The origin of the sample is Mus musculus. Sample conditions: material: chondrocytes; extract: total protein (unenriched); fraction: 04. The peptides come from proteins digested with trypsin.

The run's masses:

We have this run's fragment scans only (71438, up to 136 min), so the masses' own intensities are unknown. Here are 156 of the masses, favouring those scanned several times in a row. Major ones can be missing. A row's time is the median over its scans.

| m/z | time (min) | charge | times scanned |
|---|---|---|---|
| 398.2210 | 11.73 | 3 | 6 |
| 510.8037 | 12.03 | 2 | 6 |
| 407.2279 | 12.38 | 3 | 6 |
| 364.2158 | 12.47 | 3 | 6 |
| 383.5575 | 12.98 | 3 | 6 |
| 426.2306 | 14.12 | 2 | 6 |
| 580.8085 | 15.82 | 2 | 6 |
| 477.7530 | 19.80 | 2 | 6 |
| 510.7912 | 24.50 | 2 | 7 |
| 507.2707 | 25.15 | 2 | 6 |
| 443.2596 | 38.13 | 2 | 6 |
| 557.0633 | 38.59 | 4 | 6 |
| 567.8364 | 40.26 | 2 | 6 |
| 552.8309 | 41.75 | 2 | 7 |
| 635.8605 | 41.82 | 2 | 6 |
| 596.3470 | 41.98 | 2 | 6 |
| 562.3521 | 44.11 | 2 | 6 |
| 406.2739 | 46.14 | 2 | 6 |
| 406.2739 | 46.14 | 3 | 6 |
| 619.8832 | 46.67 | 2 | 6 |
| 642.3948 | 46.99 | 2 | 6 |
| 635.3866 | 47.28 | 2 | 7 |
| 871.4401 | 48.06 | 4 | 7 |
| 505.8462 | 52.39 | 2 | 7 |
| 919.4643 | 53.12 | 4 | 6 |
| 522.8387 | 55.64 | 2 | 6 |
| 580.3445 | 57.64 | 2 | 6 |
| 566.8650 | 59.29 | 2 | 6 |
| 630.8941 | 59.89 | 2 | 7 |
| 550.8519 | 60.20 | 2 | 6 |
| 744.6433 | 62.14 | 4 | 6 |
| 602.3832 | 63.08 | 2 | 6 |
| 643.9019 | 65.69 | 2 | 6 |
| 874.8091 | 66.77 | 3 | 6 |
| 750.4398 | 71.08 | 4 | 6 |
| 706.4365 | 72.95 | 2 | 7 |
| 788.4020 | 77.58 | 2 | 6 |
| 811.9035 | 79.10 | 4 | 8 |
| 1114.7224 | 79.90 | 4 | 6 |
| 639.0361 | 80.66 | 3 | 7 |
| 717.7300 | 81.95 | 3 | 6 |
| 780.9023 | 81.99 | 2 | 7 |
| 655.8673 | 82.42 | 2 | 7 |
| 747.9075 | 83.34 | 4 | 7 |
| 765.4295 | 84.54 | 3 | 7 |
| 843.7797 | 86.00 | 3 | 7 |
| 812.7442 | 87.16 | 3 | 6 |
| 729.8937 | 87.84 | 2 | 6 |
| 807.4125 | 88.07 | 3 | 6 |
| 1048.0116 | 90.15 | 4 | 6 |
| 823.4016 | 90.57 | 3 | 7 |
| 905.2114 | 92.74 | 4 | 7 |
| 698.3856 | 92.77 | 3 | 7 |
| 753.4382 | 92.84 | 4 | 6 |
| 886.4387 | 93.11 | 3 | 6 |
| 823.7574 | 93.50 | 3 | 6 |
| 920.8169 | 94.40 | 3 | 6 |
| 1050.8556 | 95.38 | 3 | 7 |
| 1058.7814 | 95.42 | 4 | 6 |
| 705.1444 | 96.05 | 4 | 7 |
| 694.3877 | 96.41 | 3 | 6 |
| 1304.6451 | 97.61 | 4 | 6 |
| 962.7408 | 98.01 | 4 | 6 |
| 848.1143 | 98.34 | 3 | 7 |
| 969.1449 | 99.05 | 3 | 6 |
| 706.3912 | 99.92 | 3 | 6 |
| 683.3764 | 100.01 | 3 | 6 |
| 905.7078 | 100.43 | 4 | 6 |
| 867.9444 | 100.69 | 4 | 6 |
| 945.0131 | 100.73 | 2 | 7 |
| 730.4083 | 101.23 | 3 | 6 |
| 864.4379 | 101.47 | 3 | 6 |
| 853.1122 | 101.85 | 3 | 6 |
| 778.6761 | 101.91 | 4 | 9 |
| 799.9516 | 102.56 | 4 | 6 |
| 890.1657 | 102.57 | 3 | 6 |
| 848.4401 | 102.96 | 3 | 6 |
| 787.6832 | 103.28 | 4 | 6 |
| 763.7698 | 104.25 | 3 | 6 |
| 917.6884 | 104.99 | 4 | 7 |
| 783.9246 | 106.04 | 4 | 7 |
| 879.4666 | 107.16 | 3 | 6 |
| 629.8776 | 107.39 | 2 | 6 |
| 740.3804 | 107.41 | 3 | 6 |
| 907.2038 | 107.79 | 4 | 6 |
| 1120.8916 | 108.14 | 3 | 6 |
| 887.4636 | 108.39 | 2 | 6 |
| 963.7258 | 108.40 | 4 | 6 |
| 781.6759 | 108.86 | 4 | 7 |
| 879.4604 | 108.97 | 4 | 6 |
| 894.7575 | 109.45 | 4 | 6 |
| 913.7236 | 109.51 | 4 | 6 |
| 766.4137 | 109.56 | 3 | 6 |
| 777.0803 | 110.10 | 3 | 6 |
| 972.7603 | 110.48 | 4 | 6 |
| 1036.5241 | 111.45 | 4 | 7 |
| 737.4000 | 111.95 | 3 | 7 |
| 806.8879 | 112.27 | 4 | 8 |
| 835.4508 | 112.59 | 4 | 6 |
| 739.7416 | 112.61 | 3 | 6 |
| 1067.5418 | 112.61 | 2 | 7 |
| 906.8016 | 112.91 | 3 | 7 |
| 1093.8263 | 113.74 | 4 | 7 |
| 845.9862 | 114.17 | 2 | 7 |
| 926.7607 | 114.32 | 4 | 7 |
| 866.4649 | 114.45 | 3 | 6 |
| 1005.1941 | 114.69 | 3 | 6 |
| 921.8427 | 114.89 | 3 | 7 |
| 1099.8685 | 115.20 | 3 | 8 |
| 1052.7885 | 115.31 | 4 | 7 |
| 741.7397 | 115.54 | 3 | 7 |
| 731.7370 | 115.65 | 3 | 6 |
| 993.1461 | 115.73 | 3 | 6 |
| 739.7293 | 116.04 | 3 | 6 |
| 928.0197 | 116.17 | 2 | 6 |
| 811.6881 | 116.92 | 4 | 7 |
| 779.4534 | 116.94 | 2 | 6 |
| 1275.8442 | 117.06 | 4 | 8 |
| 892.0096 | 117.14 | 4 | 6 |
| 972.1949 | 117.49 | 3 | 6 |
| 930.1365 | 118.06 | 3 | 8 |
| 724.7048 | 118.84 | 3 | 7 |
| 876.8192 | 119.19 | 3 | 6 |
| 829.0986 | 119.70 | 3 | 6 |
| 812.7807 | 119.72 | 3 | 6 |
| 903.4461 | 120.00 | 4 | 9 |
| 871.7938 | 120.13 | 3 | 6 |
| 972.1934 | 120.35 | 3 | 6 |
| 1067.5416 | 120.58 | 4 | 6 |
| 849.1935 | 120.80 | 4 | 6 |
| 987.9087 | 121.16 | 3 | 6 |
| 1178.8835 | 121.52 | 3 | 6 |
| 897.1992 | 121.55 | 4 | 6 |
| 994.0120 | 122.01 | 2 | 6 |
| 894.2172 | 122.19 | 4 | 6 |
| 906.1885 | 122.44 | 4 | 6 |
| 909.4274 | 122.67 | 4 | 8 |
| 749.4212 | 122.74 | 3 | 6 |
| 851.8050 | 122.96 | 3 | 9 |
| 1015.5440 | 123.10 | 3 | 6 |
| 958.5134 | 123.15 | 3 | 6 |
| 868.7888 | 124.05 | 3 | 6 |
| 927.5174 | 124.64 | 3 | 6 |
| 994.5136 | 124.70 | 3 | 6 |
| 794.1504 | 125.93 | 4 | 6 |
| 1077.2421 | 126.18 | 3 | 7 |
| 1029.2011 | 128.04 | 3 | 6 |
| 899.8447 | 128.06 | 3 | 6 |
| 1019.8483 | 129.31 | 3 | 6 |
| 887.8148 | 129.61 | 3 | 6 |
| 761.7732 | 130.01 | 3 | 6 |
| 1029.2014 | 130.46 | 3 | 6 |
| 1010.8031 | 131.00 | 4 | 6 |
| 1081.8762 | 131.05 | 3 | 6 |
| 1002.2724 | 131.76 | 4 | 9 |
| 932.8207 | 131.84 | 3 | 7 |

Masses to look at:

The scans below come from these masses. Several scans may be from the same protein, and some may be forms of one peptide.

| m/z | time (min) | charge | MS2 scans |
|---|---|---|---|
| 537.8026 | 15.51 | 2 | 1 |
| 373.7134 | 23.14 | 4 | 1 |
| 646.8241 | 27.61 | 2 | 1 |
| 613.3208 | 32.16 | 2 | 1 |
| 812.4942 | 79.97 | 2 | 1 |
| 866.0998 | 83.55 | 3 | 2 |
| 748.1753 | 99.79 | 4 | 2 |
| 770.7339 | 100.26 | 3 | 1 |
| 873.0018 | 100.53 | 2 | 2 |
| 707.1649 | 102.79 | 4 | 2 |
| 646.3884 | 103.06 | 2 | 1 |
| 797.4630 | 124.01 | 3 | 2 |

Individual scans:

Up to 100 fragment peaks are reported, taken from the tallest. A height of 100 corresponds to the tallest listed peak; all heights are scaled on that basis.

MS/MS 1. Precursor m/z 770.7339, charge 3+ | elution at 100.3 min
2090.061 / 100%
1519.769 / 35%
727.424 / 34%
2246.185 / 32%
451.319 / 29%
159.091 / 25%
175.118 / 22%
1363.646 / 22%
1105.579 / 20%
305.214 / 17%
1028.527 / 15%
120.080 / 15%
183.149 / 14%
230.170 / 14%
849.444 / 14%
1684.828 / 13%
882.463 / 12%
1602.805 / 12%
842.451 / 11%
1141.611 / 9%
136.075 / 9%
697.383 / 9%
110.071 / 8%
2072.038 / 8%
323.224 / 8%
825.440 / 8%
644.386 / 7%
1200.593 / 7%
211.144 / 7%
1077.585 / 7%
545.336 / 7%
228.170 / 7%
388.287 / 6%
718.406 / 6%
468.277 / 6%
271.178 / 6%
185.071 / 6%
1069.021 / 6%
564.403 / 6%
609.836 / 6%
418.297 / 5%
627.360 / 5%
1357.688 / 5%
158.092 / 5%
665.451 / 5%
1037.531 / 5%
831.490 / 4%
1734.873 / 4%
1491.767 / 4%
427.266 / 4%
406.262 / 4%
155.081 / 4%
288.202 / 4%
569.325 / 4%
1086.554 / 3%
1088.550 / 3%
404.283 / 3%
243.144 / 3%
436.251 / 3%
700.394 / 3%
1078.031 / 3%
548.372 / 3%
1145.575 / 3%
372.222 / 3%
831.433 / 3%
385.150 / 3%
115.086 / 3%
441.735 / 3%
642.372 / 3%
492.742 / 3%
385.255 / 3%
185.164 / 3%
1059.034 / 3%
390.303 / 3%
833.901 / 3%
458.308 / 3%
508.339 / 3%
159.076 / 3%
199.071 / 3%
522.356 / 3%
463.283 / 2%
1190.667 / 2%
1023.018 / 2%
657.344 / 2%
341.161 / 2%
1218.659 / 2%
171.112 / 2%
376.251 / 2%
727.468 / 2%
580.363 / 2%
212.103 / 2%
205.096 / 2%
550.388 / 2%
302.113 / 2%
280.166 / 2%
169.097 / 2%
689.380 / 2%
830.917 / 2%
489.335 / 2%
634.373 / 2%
Marked peaks:
y1 +R	175.118
y2 +I	288.202
y4 +AV	458.308
y5 +W	644.386
b1 +(tmtpro)-T	406.262
b7	1105.579
b8 +L	1218.659
b8++	609.836
b10 +WD	1519.769
b11++ +M(ox)	833.901
y1-NH3	158.092
y2-NH3	271.178
y5-NH3	627.360
y6-CH4SO	727.424
y7-CH4SO	842.451
y8-CH4SO	1028.527
y9-CH4SO	1141.611
y11-CH4SO	1357.688
y14-CH4SO	1684.828
b2-NH3	545.336
b4-NH3++	372.222
b5-H2O++	436.251
b7-NH3	1088.550
b11-CH4SO	1602.805
a7	1077.585
a8	1190.667
a10	1491.767
imm(W)	159.091
cleaved tag	305.214
Peptide call: (tmtpro)-TRPTESELWDM(ox)WAVIR - firm
Source protein: Mesoderm-specific transcript protein (Mest, Q07646)

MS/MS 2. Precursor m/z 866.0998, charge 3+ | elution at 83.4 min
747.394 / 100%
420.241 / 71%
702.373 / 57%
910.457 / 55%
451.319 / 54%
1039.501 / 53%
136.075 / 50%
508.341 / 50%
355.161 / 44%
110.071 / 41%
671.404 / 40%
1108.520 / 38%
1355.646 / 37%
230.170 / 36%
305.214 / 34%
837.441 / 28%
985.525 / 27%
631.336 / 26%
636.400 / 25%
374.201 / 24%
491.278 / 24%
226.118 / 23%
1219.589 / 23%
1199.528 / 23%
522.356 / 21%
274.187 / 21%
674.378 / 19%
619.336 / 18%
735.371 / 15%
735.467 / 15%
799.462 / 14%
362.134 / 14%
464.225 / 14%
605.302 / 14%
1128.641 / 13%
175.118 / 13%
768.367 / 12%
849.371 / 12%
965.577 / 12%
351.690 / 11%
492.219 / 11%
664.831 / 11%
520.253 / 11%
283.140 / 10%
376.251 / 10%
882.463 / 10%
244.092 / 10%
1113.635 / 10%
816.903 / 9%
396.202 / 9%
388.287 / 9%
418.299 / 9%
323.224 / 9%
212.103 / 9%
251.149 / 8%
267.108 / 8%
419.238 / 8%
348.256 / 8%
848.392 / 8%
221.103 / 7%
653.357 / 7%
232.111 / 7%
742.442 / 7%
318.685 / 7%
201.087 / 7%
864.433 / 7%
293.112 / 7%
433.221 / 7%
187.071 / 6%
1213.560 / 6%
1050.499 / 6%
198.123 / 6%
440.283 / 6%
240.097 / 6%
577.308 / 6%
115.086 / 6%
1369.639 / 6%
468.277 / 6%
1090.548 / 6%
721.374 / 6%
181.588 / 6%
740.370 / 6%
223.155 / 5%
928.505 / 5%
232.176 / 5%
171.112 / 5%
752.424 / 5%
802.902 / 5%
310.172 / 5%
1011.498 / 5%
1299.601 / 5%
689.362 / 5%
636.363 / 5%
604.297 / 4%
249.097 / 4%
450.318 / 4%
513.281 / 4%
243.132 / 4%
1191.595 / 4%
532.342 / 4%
Marked peaks:
y1 +K(tmtpro)	451.319
y2 +G	508.341
y3 +Y	671.404
y4 +A	742.442
y5 +G	799.462
y6 +E	928.505
y7 +G	985.525
b1 +(tmtpro)-A	376.251
b2 +D	491.278
b3 +Q	619.336
b4 +Q	747.394
b5 +Y	910.457
b6 +E	1039.501
b7 +C(cam)	1199.528
b9 +VA	1369.639
a1	348.256
a5	882.463
int. GEG	244.092
imm(Y)	136.075
cleaved tag	305.214
Peptide call: (tmtpro)-ADQQYEC(cam)VAEIGEGAYGK(tmtpro) - firm
Source protein: Cyclin-dependent kinase 6 (Cdk6, Q64261)
Likely interfering peptide: (tmtpro)-DPNAYPQEHLYVMVNAK(tmtpro) (3+), giving y2 522.356, b3 631.336, y3 636.400, b4 702.373, y4 735.467, y6 965.577, b7 1090.548, y7 1128.641, b8 1219.589

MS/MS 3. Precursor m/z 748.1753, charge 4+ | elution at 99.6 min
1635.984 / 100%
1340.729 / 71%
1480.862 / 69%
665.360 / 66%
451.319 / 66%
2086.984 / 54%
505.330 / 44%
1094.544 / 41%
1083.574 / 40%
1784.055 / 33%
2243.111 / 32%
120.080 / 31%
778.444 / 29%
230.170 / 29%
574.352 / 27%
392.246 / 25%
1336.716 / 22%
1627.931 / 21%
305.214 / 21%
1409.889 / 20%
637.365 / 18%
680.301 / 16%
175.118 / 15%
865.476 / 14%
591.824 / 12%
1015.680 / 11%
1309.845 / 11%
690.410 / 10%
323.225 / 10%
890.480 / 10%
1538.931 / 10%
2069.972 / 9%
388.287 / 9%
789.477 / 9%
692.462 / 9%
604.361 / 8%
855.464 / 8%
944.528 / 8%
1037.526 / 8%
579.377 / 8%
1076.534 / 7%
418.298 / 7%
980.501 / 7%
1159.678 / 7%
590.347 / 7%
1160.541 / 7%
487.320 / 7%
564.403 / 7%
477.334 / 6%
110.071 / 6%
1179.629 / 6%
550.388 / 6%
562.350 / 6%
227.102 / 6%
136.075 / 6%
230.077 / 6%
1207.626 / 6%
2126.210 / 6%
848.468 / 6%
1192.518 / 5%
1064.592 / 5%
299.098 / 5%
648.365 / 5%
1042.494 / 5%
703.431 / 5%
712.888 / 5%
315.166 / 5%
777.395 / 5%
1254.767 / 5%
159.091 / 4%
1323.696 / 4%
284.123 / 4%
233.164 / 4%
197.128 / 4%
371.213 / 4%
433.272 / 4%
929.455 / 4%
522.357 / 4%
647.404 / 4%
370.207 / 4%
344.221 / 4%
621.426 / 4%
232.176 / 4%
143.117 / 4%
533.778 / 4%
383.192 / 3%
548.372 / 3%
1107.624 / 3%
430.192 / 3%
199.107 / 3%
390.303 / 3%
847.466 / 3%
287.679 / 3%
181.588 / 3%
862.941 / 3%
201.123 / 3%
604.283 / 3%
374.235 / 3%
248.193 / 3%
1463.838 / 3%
Marked peaks:
y1 +K(tmtpro)	451.319
y2 +Q	579.377
y3 +L	692.462
y6 +PLL	1015.680
y9 +THR	1409.889
y10 +E	1538.931
y11 +P	1635.984
b1 +(tmtpro)-S	392.246
b2 +L	505.330
b3 +C(cam)	665.360
b4 +L	778.444
b5 +S	865.476
b6 +N(deam)	980.501
b7 +G	1037.526
b8 +G	1094.544
b9 +I	1207.626
y2-NH3	562.350
b2-H2O	487.320
b5-H2O	847.466
b8-H2O	1076.534
a2	477.334
a3	637.365
a9	1179.629
int. PE-CO	199.107
int. LS	201.123
int. PE	227.102
int. N(deam)GG	230.077
imm(H)	110.071
imm(F)	120.080
cleaved tag	305.214
Peptide call: (tmtpro)-SLC(cam)LSN(deam)GGIFPETHRPLLLQK(tmtpro) - firm
Source protein: Mesoderm-specific transcript protein (Mest, Q07646)

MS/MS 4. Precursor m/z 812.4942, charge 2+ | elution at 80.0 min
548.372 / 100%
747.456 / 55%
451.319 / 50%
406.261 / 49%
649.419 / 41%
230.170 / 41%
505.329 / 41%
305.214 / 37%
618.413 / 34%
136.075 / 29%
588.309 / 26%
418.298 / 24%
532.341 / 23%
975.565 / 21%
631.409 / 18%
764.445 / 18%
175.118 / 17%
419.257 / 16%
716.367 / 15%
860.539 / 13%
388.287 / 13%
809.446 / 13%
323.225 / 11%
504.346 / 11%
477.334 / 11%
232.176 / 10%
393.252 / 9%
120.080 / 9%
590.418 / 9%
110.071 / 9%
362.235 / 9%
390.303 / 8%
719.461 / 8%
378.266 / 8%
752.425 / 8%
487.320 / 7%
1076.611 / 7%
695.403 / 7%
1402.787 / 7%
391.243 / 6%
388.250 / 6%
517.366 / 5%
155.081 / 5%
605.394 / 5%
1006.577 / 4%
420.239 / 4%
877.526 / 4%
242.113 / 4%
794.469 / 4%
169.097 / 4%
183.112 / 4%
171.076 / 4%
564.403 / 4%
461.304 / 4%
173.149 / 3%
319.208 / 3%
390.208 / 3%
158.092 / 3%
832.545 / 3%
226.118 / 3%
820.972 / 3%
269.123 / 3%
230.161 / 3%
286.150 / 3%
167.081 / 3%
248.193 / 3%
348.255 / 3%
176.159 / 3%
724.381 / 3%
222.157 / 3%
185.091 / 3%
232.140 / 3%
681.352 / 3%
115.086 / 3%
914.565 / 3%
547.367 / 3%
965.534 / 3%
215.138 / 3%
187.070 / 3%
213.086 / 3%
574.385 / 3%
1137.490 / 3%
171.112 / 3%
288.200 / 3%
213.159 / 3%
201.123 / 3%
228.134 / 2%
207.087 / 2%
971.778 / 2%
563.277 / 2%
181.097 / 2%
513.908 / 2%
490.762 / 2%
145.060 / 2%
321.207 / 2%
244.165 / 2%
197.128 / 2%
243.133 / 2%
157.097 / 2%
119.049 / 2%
Marked peaks:
y1 +K(tmtpro)	451.319
y2 +P	548.372
y3 +T	649.419
y4 +D	764.445
y5 +I	877.526
y6 +E	1006.577
b1 +(tmtpro)-T	406.261
b2 +V	505.329
b3 +L	618.413
b4 +E	747.456
b5 +I	860.539
b6 +D	975.565
b7 +T	1076.611
y3-H2O	631.409
b2-H2O	487.320
a1	378.266
a2	477.334
a3	590.418
a4	719.461
a5	832.545
int. VL	213.159
int. LE-CO	215.138
int. LE	243.133
cleaved tag	305.214
Peptide call: (tmtpro)-TVLEIDTPK(tmtpro) - firm
Source protein: Collagen alpha-1(V) chain (Col5a1, O88207)

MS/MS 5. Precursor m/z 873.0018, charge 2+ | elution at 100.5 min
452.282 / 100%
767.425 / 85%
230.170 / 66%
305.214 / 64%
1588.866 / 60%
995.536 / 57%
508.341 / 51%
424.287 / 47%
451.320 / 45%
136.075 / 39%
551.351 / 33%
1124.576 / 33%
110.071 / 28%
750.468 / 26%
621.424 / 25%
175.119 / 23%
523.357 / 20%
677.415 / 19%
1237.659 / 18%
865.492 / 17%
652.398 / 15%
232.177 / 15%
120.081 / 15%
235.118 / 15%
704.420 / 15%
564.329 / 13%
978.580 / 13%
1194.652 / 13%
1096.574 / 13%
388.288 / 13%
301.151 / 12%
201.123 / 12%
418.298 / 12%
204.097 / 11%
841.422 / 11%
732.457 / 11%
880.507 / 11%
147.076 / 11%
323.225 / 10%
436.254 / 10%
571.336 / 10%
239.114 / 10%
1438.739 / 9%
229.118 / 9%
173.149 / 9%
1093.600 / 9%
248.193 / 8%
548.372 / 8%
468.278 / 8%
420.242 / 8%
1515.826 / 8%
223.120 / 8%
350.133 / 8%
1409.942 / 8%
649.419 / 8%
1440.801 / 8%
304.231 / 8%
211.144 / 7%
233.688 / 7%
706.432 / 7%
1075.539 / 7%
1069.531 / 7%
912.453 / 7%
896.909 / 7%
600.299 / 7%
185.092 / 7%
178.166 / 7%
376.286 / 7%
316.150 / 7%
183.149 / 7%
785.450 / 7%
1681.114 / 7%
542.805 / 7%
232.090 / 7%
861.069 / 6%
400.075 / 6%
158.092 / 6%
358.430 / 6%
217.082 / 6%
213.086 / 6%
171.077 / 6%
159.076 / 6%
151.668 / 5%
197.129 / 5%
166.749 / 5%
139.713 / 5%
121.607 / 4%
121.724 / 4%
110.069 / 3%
Marked peaks:
y1 +K(tmtpro)	451.320
y2 +G	508.341
y3 +L	621.424
y4 +E	750.468
y5 +D	865.492
y6 +I	978.580
y7 +D	1093.600
y8 +T	1194.652
b1 +(tmtpro)-F	452.282
b2 +V	551.351
b3 +T	652.398
b4 +D	767.425
b5 +I	880.507
b6 +D	995.536
b7 +E	1124.576
b8 +L	1237.659
y4-H2O	732.457
a1	424.287
a2	523.357
int. VT	201.123
int. TD	217.082
int. DI	229.118
int. VTD	316.150
imm(F)	120.081
cleaved tag	305.214
Peptide call: (tmtpro)-FVTDIDELGK(tmtpro) - firm
Source protein: Cyclin-dependent kinase 6 (Cdk6, Q64261)

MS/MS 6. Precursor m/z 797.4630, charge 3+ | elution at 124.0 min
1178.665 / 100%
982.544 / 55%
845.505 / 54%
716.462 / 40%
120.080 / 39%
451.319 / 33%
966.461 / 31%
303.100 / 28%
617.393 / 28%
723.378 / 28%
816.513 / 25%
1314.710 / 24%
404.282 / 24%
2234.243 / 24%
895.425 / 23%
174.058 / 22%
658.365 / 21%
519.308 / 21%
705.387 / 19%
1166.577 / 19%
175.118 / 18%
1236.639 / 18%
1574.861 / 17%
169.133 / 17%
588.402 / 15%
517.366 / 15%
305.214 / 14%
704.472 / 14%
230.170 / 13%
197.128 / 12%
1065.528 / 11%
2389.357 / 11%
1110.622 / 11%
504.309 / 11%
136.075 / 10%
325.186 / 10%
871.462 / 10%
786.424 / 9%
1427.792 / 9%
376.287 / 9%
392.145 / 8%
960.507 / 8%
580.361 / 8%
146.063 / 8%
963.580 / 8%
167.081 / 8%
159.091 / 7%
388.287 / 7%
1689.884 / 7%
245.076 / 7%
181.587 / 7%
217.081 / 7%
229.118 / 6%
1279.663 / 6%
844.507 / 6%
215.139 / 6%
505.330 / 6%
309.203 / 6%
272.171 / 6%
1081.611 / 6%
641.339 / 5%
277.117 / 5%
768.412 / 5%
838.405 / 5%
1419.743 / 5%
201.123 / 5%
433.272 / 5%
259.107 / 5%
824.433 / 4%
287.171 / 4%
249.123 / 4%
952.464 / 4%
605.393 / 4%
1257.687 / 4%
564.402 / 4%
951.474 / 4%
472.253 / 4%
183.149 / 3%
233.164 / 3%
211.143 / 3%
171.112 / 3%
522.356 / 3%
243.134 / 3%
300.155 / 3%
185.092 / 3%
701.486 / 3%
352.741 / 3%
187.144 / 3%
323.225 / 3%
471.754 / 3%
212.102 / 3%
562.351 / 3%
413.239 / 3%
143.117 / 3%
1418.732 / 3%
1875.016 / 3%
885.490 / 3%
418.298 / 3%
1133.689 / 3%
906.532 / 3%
Marked peaks:
y1 +R	175.118
y2 +P	272.171
y3 +K(tmtpro)	704.472
y3++	352.741
y5 +SD	906.532
y7 +GF	1110.622
y8 +F	1257.687
y9 +G	1314.710
y10 +L	1427.792
y11 +F	1574.861
y12 +D	1689.884
b1 +(tmtpro)-V	404.282
b2 +I	517.366
b3 +A	588.402
b4 +L	701.486
b5 +D	816.513
b6 +F	963.580
b8 +LG	1133.689
a1	376.287
int. ALD	300.155
int. IALD	413.239
imm(F)	120.080
cleaved tag	305.214
Peptide call: (tmtpro)-VIALDFLGFGFSDK(tmtpro)PR - firm
Source protein: Mesoderm-specific transcript protein (Mest, Q07646)

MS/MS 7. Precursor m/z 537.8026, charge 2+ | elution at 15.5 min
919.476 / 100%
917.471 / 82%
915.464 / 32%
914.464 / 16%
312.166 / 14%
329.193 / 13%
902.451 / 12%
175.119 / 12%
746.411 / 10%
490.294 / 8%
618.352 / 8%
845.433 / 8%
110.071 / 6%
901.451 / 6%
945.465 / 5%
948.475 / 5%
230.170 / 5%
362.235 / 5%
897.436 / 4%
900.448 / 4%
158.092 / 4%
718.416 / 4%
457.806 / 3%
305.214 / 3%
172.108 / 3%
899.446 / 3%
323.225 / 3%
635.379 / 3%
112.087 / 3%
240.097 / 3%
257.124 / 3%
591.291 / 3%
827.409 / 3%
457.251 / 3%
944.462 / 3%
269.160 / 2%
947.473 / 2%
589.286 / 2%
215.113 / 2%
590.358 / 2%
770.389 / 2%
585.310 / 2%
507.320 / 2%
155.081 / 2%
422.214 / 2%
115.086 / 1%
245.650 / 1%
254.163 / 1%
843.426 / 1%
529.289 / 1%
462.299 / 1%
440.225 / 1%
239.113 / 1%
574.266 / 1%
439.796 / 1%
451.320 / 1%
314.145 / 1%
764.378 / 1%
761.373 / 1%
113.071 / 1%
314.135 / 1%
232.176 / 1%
Marked peaks:
y1 +R	175.119
y3 +GP	329.193
y4 +Q	457.251
y5 +Q	585.310
b1 +(tmtpro)-G	362.235
b2 +Q	490.294
b3 +Q	618.352
b4 +Q	746.411
y1-NH3	158.092
y2-H2O	254.163
y3-NH3	312.166
y4-NH3	440.225
a2	462.299
a3	590.358
a4	718.416
p-NH3++	529.289
imm(R-NH3)	112.087
cleaved tag	305.214
Peptide call: (tmtpro)-GQQQGPR - good
Source protein: CBY1-interacting BAR domain-containing protein 2 (Cibar2, Q3V2J0)

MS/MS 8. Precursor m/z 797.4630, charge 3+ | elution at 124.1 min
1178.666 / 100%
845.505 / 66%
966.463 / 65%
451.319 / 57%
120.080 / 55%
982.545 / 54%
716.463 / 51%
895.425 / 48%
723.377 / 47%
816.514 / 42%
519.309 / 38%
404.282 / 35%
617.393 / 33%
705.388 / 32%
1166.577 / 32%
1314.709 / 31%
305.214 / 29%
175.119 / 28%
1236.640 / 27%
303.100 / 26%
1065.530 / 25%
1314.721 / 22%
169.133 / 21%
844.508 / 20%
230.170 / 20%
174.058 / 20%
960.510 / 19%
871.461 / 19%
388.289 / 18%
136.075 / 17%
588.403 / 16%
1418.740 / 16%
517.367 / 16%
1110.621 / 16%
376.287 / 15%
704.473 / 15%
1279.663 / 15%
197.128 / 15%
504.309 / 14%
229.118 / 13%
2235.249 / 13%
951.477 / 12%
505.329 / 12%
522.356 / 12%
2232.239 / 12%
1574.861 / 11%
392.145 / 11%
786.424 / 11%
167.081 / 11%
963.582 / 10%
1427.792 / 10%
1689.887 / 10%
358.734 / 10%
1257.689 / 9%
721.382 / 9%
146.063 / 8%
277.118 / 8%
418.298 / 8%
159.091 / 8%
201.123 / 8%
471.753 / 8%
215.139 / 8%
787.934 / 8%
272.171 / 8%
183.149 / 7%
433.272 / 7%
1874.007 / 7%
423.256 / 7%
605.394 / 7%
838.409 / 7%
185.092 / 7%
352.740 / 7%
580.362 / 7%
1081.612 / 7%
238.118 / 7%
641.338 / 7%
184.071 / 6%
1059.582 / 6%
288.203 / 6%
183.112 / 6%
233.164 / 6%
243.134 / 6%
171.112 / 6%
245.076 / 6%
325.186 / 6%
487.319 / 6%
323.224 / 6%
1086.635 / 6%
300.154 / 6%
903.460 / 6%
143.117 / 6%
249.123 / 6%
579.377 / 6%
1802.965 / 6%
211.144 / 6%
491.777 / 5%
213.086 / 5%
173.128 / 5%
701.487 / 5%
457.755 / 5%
The same precursor as scan 6 and at about the same time. Recurring here: that scan's y3, y3++, y7, y8, y9, y10, y11 and y12.
Marked peaks:
y1 +R	175.119
y2 +P	272.171
y3 +K(tmtpro)	704.473
y3++	352.740
y7	1110.621
y8 +F	1257.689
y9 +G	1314.709
y10 +L	1427.792
y11 +F	1574.861
y11++	787.934
y12 +D	1689.887
y13 +L	1802.965
y14 +A	1874.007
b1 +(tmtpro)-V	404.282
b2 +I	517.367
b3 +A	588.403
b4 +L	701.487
b5 +D	816.514
b6 +F	963.582
a1	376.287
int. ALD	300.154
imm(F)	120.080
cleaved tag	305.214
Peptide call: (tmtpro)-VIALDFLGFGFSDK(tmtpro)PR - firm
Source protein: Mesoderm-specific transcript protein (Mest, Q07646)

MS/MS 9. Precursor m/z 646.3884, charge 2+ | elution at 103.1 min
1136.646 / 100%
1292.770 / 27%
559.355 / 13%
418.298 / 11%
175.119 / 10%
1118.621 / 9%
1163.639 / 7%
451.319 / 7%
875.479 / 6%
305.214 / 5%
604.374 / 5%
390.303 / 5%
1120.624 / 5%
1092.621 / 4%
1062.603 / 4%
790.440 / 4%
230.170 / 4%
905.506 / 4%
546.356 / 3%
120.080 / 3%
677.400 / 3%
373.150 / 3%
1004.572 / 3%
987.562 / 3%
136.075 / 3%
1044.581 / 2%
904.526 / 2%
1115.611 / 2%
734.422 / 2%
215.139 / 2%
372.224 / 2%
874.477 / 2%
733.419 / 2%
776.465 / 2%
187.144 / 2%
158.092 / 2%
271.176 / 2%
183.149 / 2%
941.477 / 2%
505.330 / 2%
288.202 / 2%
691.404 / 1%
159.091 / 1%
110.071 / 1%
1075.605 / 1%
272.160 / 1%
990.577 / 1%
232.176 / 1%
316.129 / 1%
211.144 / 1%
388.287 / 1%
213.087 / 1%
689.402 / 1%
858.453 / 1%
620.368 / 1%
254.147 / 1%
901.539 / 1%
Marked peaks:
y1 +R	175.119
y2 +L	288.202
y5 +GLT	559.355
y7 +WE	874.477
b1 +(tmtpro)-I	418.298
b2 +W	604.374
b3 +E	733.419
b4 +G	790.440
b6 +LT	1004.572
y1-NH3	158.092
y2-NH3	271.176
y3-NH3	372.224
a1	390.303
int. GLT-H2O	254.147
int. GLT	272.160
int. WEG	373.150
imm(W)	159.091
cleaved tag	305.214
Peptide call: (tmtpro)-IWEGLTLR - firm
Source protein: Mesoderm-specific transcript protein (Mest, Q07646)

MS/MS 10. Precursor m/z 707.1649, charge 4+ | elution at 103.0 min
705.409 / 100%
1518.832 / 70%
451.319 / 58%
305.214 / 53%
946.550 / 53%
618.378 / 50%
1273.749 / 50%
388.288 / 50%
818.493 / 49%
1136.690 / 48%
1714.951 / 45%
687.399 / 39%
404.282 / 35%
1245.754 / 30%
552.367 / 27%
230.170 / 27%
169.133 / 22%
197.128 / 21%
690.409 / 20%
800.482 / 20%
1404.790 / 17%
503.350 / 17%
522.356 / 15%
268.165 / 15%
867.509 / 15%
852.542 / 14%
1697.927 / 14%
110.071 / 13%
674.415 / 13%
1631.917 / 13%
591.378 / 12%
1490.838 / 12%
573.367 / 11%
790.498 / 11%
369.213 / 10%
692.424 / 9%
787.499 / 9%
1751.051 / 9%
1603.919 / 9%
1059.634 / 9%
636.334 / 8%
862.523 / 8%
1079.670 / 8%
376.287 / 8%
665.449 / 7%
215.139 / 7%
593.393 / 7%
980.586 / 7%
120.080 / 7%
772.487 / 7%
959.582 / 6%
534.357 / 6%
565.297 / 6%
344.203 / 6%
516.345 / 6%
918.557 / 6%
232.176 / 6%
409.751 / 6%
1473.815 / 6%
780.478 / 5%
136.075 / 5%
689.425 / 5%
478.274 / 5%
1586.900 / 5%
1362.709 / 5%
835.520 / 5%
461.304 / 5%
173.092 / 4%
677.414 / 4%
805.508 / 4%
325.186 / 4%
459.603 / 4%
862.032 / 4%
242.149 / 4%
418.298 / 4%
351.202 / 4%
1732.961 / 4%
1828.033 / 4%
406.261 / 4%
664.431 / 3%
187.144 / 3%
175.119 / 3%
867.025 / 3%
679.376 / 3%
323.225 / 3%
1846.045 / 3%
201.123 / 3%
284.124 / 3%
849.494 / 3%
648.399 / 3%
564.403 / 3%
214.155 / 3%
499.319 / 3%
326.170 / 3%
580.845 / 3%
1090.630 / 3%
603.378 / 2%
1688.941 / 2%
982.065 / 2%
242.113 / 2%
Marked peaks:
y1 +K(tmtpro)	451.319
y2 +T	552.367
y3 +I	665.449
y4 +D	780.478
y5 +S	867.509
y6 +L	980.586
b2 +(tmtpro)-K(tmtpro)N(deam)	852.542
b5 +GGL	1079.670
b6 +G	1136.690
b7 +H	1273.749
b8 +M	1404.790
b9 +N	1518.832
b10 +I	1631.917
b11 +T	1732.961
b12 +L	1846.045
y2-H2O	534.357
y5-H2O	849.494
b2-NH3	835.520
b11-H2O	1714.951
b12-H2O	1828.033
a7	1245.754
a9	1490.838
a10	1603.919
imm(H)	110.071
cleaved tag	305.214
Peptide call: (tmtpro)-K(tmtpro)N(deam)GGLGHMNITLLSDITK(tmtpro) - firm
Source protein: Thioredoxin-dependent peroxide reductase, mitochondrial (Prdx3, P20108)

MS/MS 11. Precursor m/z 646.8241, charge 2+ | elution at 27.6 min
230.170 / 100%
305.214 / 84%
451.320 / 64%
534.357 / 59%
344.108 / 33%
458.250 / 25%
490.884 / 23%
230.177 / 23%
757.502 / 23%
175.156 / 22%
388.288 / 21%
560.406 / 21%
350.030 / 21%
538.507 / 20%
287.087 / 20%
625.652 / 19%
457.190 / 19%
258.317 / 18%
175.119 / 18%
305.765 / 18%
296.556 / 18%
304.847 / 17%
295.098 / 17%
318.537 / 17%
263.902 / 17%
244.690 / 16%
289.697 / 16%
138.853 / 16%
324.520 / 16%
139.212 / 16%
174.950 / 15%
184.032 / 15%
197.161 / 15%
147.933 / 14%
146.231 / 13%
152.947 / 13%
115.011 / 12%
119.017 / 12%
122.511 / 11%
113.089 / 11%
Marked peaks: none made
Peptide call: unassigned

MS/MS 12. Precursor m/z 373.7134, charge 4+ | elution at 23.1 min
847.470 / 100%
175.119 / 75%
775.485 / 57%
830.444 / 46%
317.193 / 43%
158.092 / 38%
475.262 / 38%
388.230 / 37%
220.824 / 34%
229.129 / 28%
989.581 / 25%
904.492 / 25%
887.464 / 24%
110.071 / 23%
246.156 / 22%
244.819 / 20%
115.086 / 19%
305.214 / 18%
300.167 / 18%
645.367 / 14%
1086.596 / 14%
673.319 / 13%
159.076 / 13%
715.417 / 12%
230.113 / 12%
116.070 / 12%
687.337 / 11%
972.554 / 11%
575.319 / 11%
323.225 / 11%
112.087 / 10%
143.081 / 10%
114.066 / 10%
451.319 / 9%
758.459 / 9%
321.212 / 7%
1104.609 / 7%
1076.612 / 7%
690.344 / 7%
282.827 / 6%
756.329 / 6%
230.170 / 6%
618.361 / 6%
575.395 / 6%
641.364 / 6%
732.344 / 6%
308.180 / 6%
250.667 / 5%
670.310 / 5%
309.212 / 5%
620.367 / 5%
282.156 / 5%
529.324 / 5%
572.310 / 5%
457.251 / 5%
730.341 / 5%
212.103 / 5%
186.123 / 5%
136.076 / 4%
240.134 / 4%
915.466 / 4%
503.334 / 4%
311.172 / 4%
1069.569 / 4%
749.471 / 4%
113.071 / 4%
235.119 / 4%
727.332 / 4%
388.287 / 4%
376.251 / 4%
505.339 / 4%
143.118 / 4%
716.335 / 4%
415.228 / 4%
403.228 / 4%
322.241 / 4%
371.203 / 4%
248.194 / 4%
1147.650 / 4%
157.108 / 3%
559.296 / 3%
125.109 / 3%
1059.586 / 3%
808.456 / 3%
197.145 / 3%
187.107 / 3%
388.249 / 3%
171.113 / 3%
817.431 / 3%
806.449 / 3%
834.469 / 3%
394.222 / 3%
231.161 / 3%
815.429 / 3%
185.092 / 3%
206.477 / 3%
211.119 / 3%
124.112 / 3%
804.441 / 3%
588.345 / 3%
Marked peaks:
y1 +R	175.119
y2 +A	246.156
y3 +A	317.193
y4 +A	388.230
y5 +S	475.262
y6 +L	588.345
y7 +G	645.367
b1++ +(tmtpro)-R	231.161
b2++ +R	309.212
b2+++	206.477
b3+++ +D	244.819
b4 +D	847.470
b5 +G	904.492
b7 +LS	1104.609
y1-H2O	157.108
y1-NH3	158.092
y2-NH3	229.129
y3-NH3	300.167
y4-NH3	371.203
y5-H2O	457.251
b3-NH3	715.417
b4-NH3	830.444
b5-NH3	887.464
b7-H2O	1086.596
a7	1076.612
int. AA-CO	115.086
int. AA	143.081
int. GL-CO	143.118
int. SA	159.076
int. GL	171.113
int. SAA-H2O	212.103
int. SAA	230.113
imm(R-NH3)	112.087
cleaved tag	305.214
Peptide call: (tmtpro)-RRDDGLSAAAR - firm
Source protein: Small EDRK-rich factor 2 (Serf2, P84102)

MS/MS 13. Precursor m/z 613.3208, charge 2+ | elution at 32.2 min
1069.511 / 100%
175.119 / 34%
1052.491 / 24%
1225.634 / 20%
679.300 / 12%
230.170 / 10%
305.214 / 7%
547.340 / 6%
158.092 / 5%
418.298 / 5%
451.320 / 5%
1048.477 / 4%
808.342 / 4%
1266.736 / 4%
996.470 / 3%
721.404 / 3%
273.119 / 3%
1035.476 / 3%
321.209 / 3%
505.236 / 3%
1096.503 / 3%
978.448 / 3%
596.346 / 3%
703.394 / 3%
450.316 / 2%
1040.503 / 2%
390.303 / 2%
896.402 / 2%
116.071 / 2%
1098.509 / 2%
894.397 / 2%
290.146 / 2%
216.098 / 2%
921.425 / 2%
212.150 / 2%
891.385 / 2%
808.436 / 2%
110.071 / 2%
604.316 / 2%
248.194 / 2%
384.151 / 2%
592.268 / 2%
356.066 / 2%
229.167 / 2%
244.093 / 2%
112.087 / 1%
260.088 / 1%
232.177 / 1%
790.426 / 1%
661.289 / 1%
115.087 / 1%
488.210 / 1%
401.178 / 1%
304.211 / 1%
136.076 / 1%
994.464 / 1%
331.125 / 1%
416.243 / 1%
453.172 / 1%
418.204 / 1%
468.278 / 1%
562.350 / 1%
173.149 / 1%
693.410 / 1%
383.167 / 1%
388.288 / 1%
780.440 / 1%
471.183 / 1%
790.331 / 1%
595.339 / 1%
Marked peaks:
y1 +R	175.119
y2 +D	290.146
y3 +Q	418.204
y4 +S	505.236
y5 +S	592.268
y6 +S	679.300
y7 +E	808.342
b1 +(tmtpro)-L	418.298
b2 +E	547.340
b4 +SS	721.404
b5 +S	808.436
y1-NH3	158.092
y2-NH3	273.119
y3-NH3	401.178
y4-NH3	488.210
y6-H2O	661.289
y7-H2O	790.331
b4-H2O	703.394
b5-H2O	790.426
a1	390.303
a4	693.410
a5	780.440
p-H2O++	604.316
p	1225.634
int. SQD	331.125
imm(R-NH3)	112.087
cleaved tag	305.214
Peptide call: (tmtpro)-LESSSQDR - firm
Source protein: Bromodomain-containing protein 7 (Brd7, O88665)

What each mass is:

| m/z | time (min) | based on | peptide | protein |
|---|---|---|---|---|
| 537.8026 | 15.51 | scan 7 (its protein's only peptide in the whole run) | (tmtpro)-GQQQGPR | Cibar2 (rests on one peptide) |
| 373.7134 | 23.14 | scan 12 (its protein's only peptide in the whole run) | (tmtpro)-RRDDGLSAAAR | Serf2 (rests on one peptide) |
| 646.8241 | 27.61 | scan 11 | unknown | - |
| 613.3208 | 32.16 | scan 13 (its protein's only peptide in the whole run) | (tmtpro)-LESSSQDR | Brd7 (rests on one peptide) |
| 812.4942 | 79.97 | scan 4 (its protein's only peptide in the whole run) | (tmtpro)-TVLEIDTPK(tmtpro) | Col5a1 (rests on one peptide) |
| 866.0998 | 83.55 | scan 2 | (tmtpro)-ADQQYEC(cam)VAEIGEGAYGK(tmtpro) | Cdk6 |
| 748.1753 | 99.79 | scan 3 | (tmtpro)-SLC(cam)LSN(deam)GGIFPETHRPLLLQK(tmtpro) | Mest |
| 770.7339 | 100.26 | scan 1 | (tmtpro)-TRPTESELWDM(ox)WAVIR | Mest |
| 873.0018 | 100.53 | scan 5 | (tmtpro)-FVTDIDELGK(tmtpro) | Cdk6 |
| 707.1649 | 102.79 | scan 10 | (tmtpro)-K(tmtpro)N(deam)GGLGHMNITLLSDITK(tmtpro) | Prdx3 |
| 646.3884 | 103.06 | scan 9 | (tmtpro)-IWEGLTLR | Mest |
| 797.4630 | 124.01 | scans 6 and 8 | (tmtpro)-VIALDFLGFGFSDK(tmtpro)PR | Mest |

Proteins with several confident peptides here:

- Scans 1, 3, 6, 8 and 9: 4 peptides of Mesoderm-specific transcript protein (Mest, Q07646). These scans cover residues 88-95, 99-114, 172-192 and 225-240 of its 335 residues.
- Scans 2 and 5: 2 peptides of Cyclin-dependent kinase 6 (Cdk6, Q64261). These scans cover residues 9-26 and 265-274 of its 326 residues.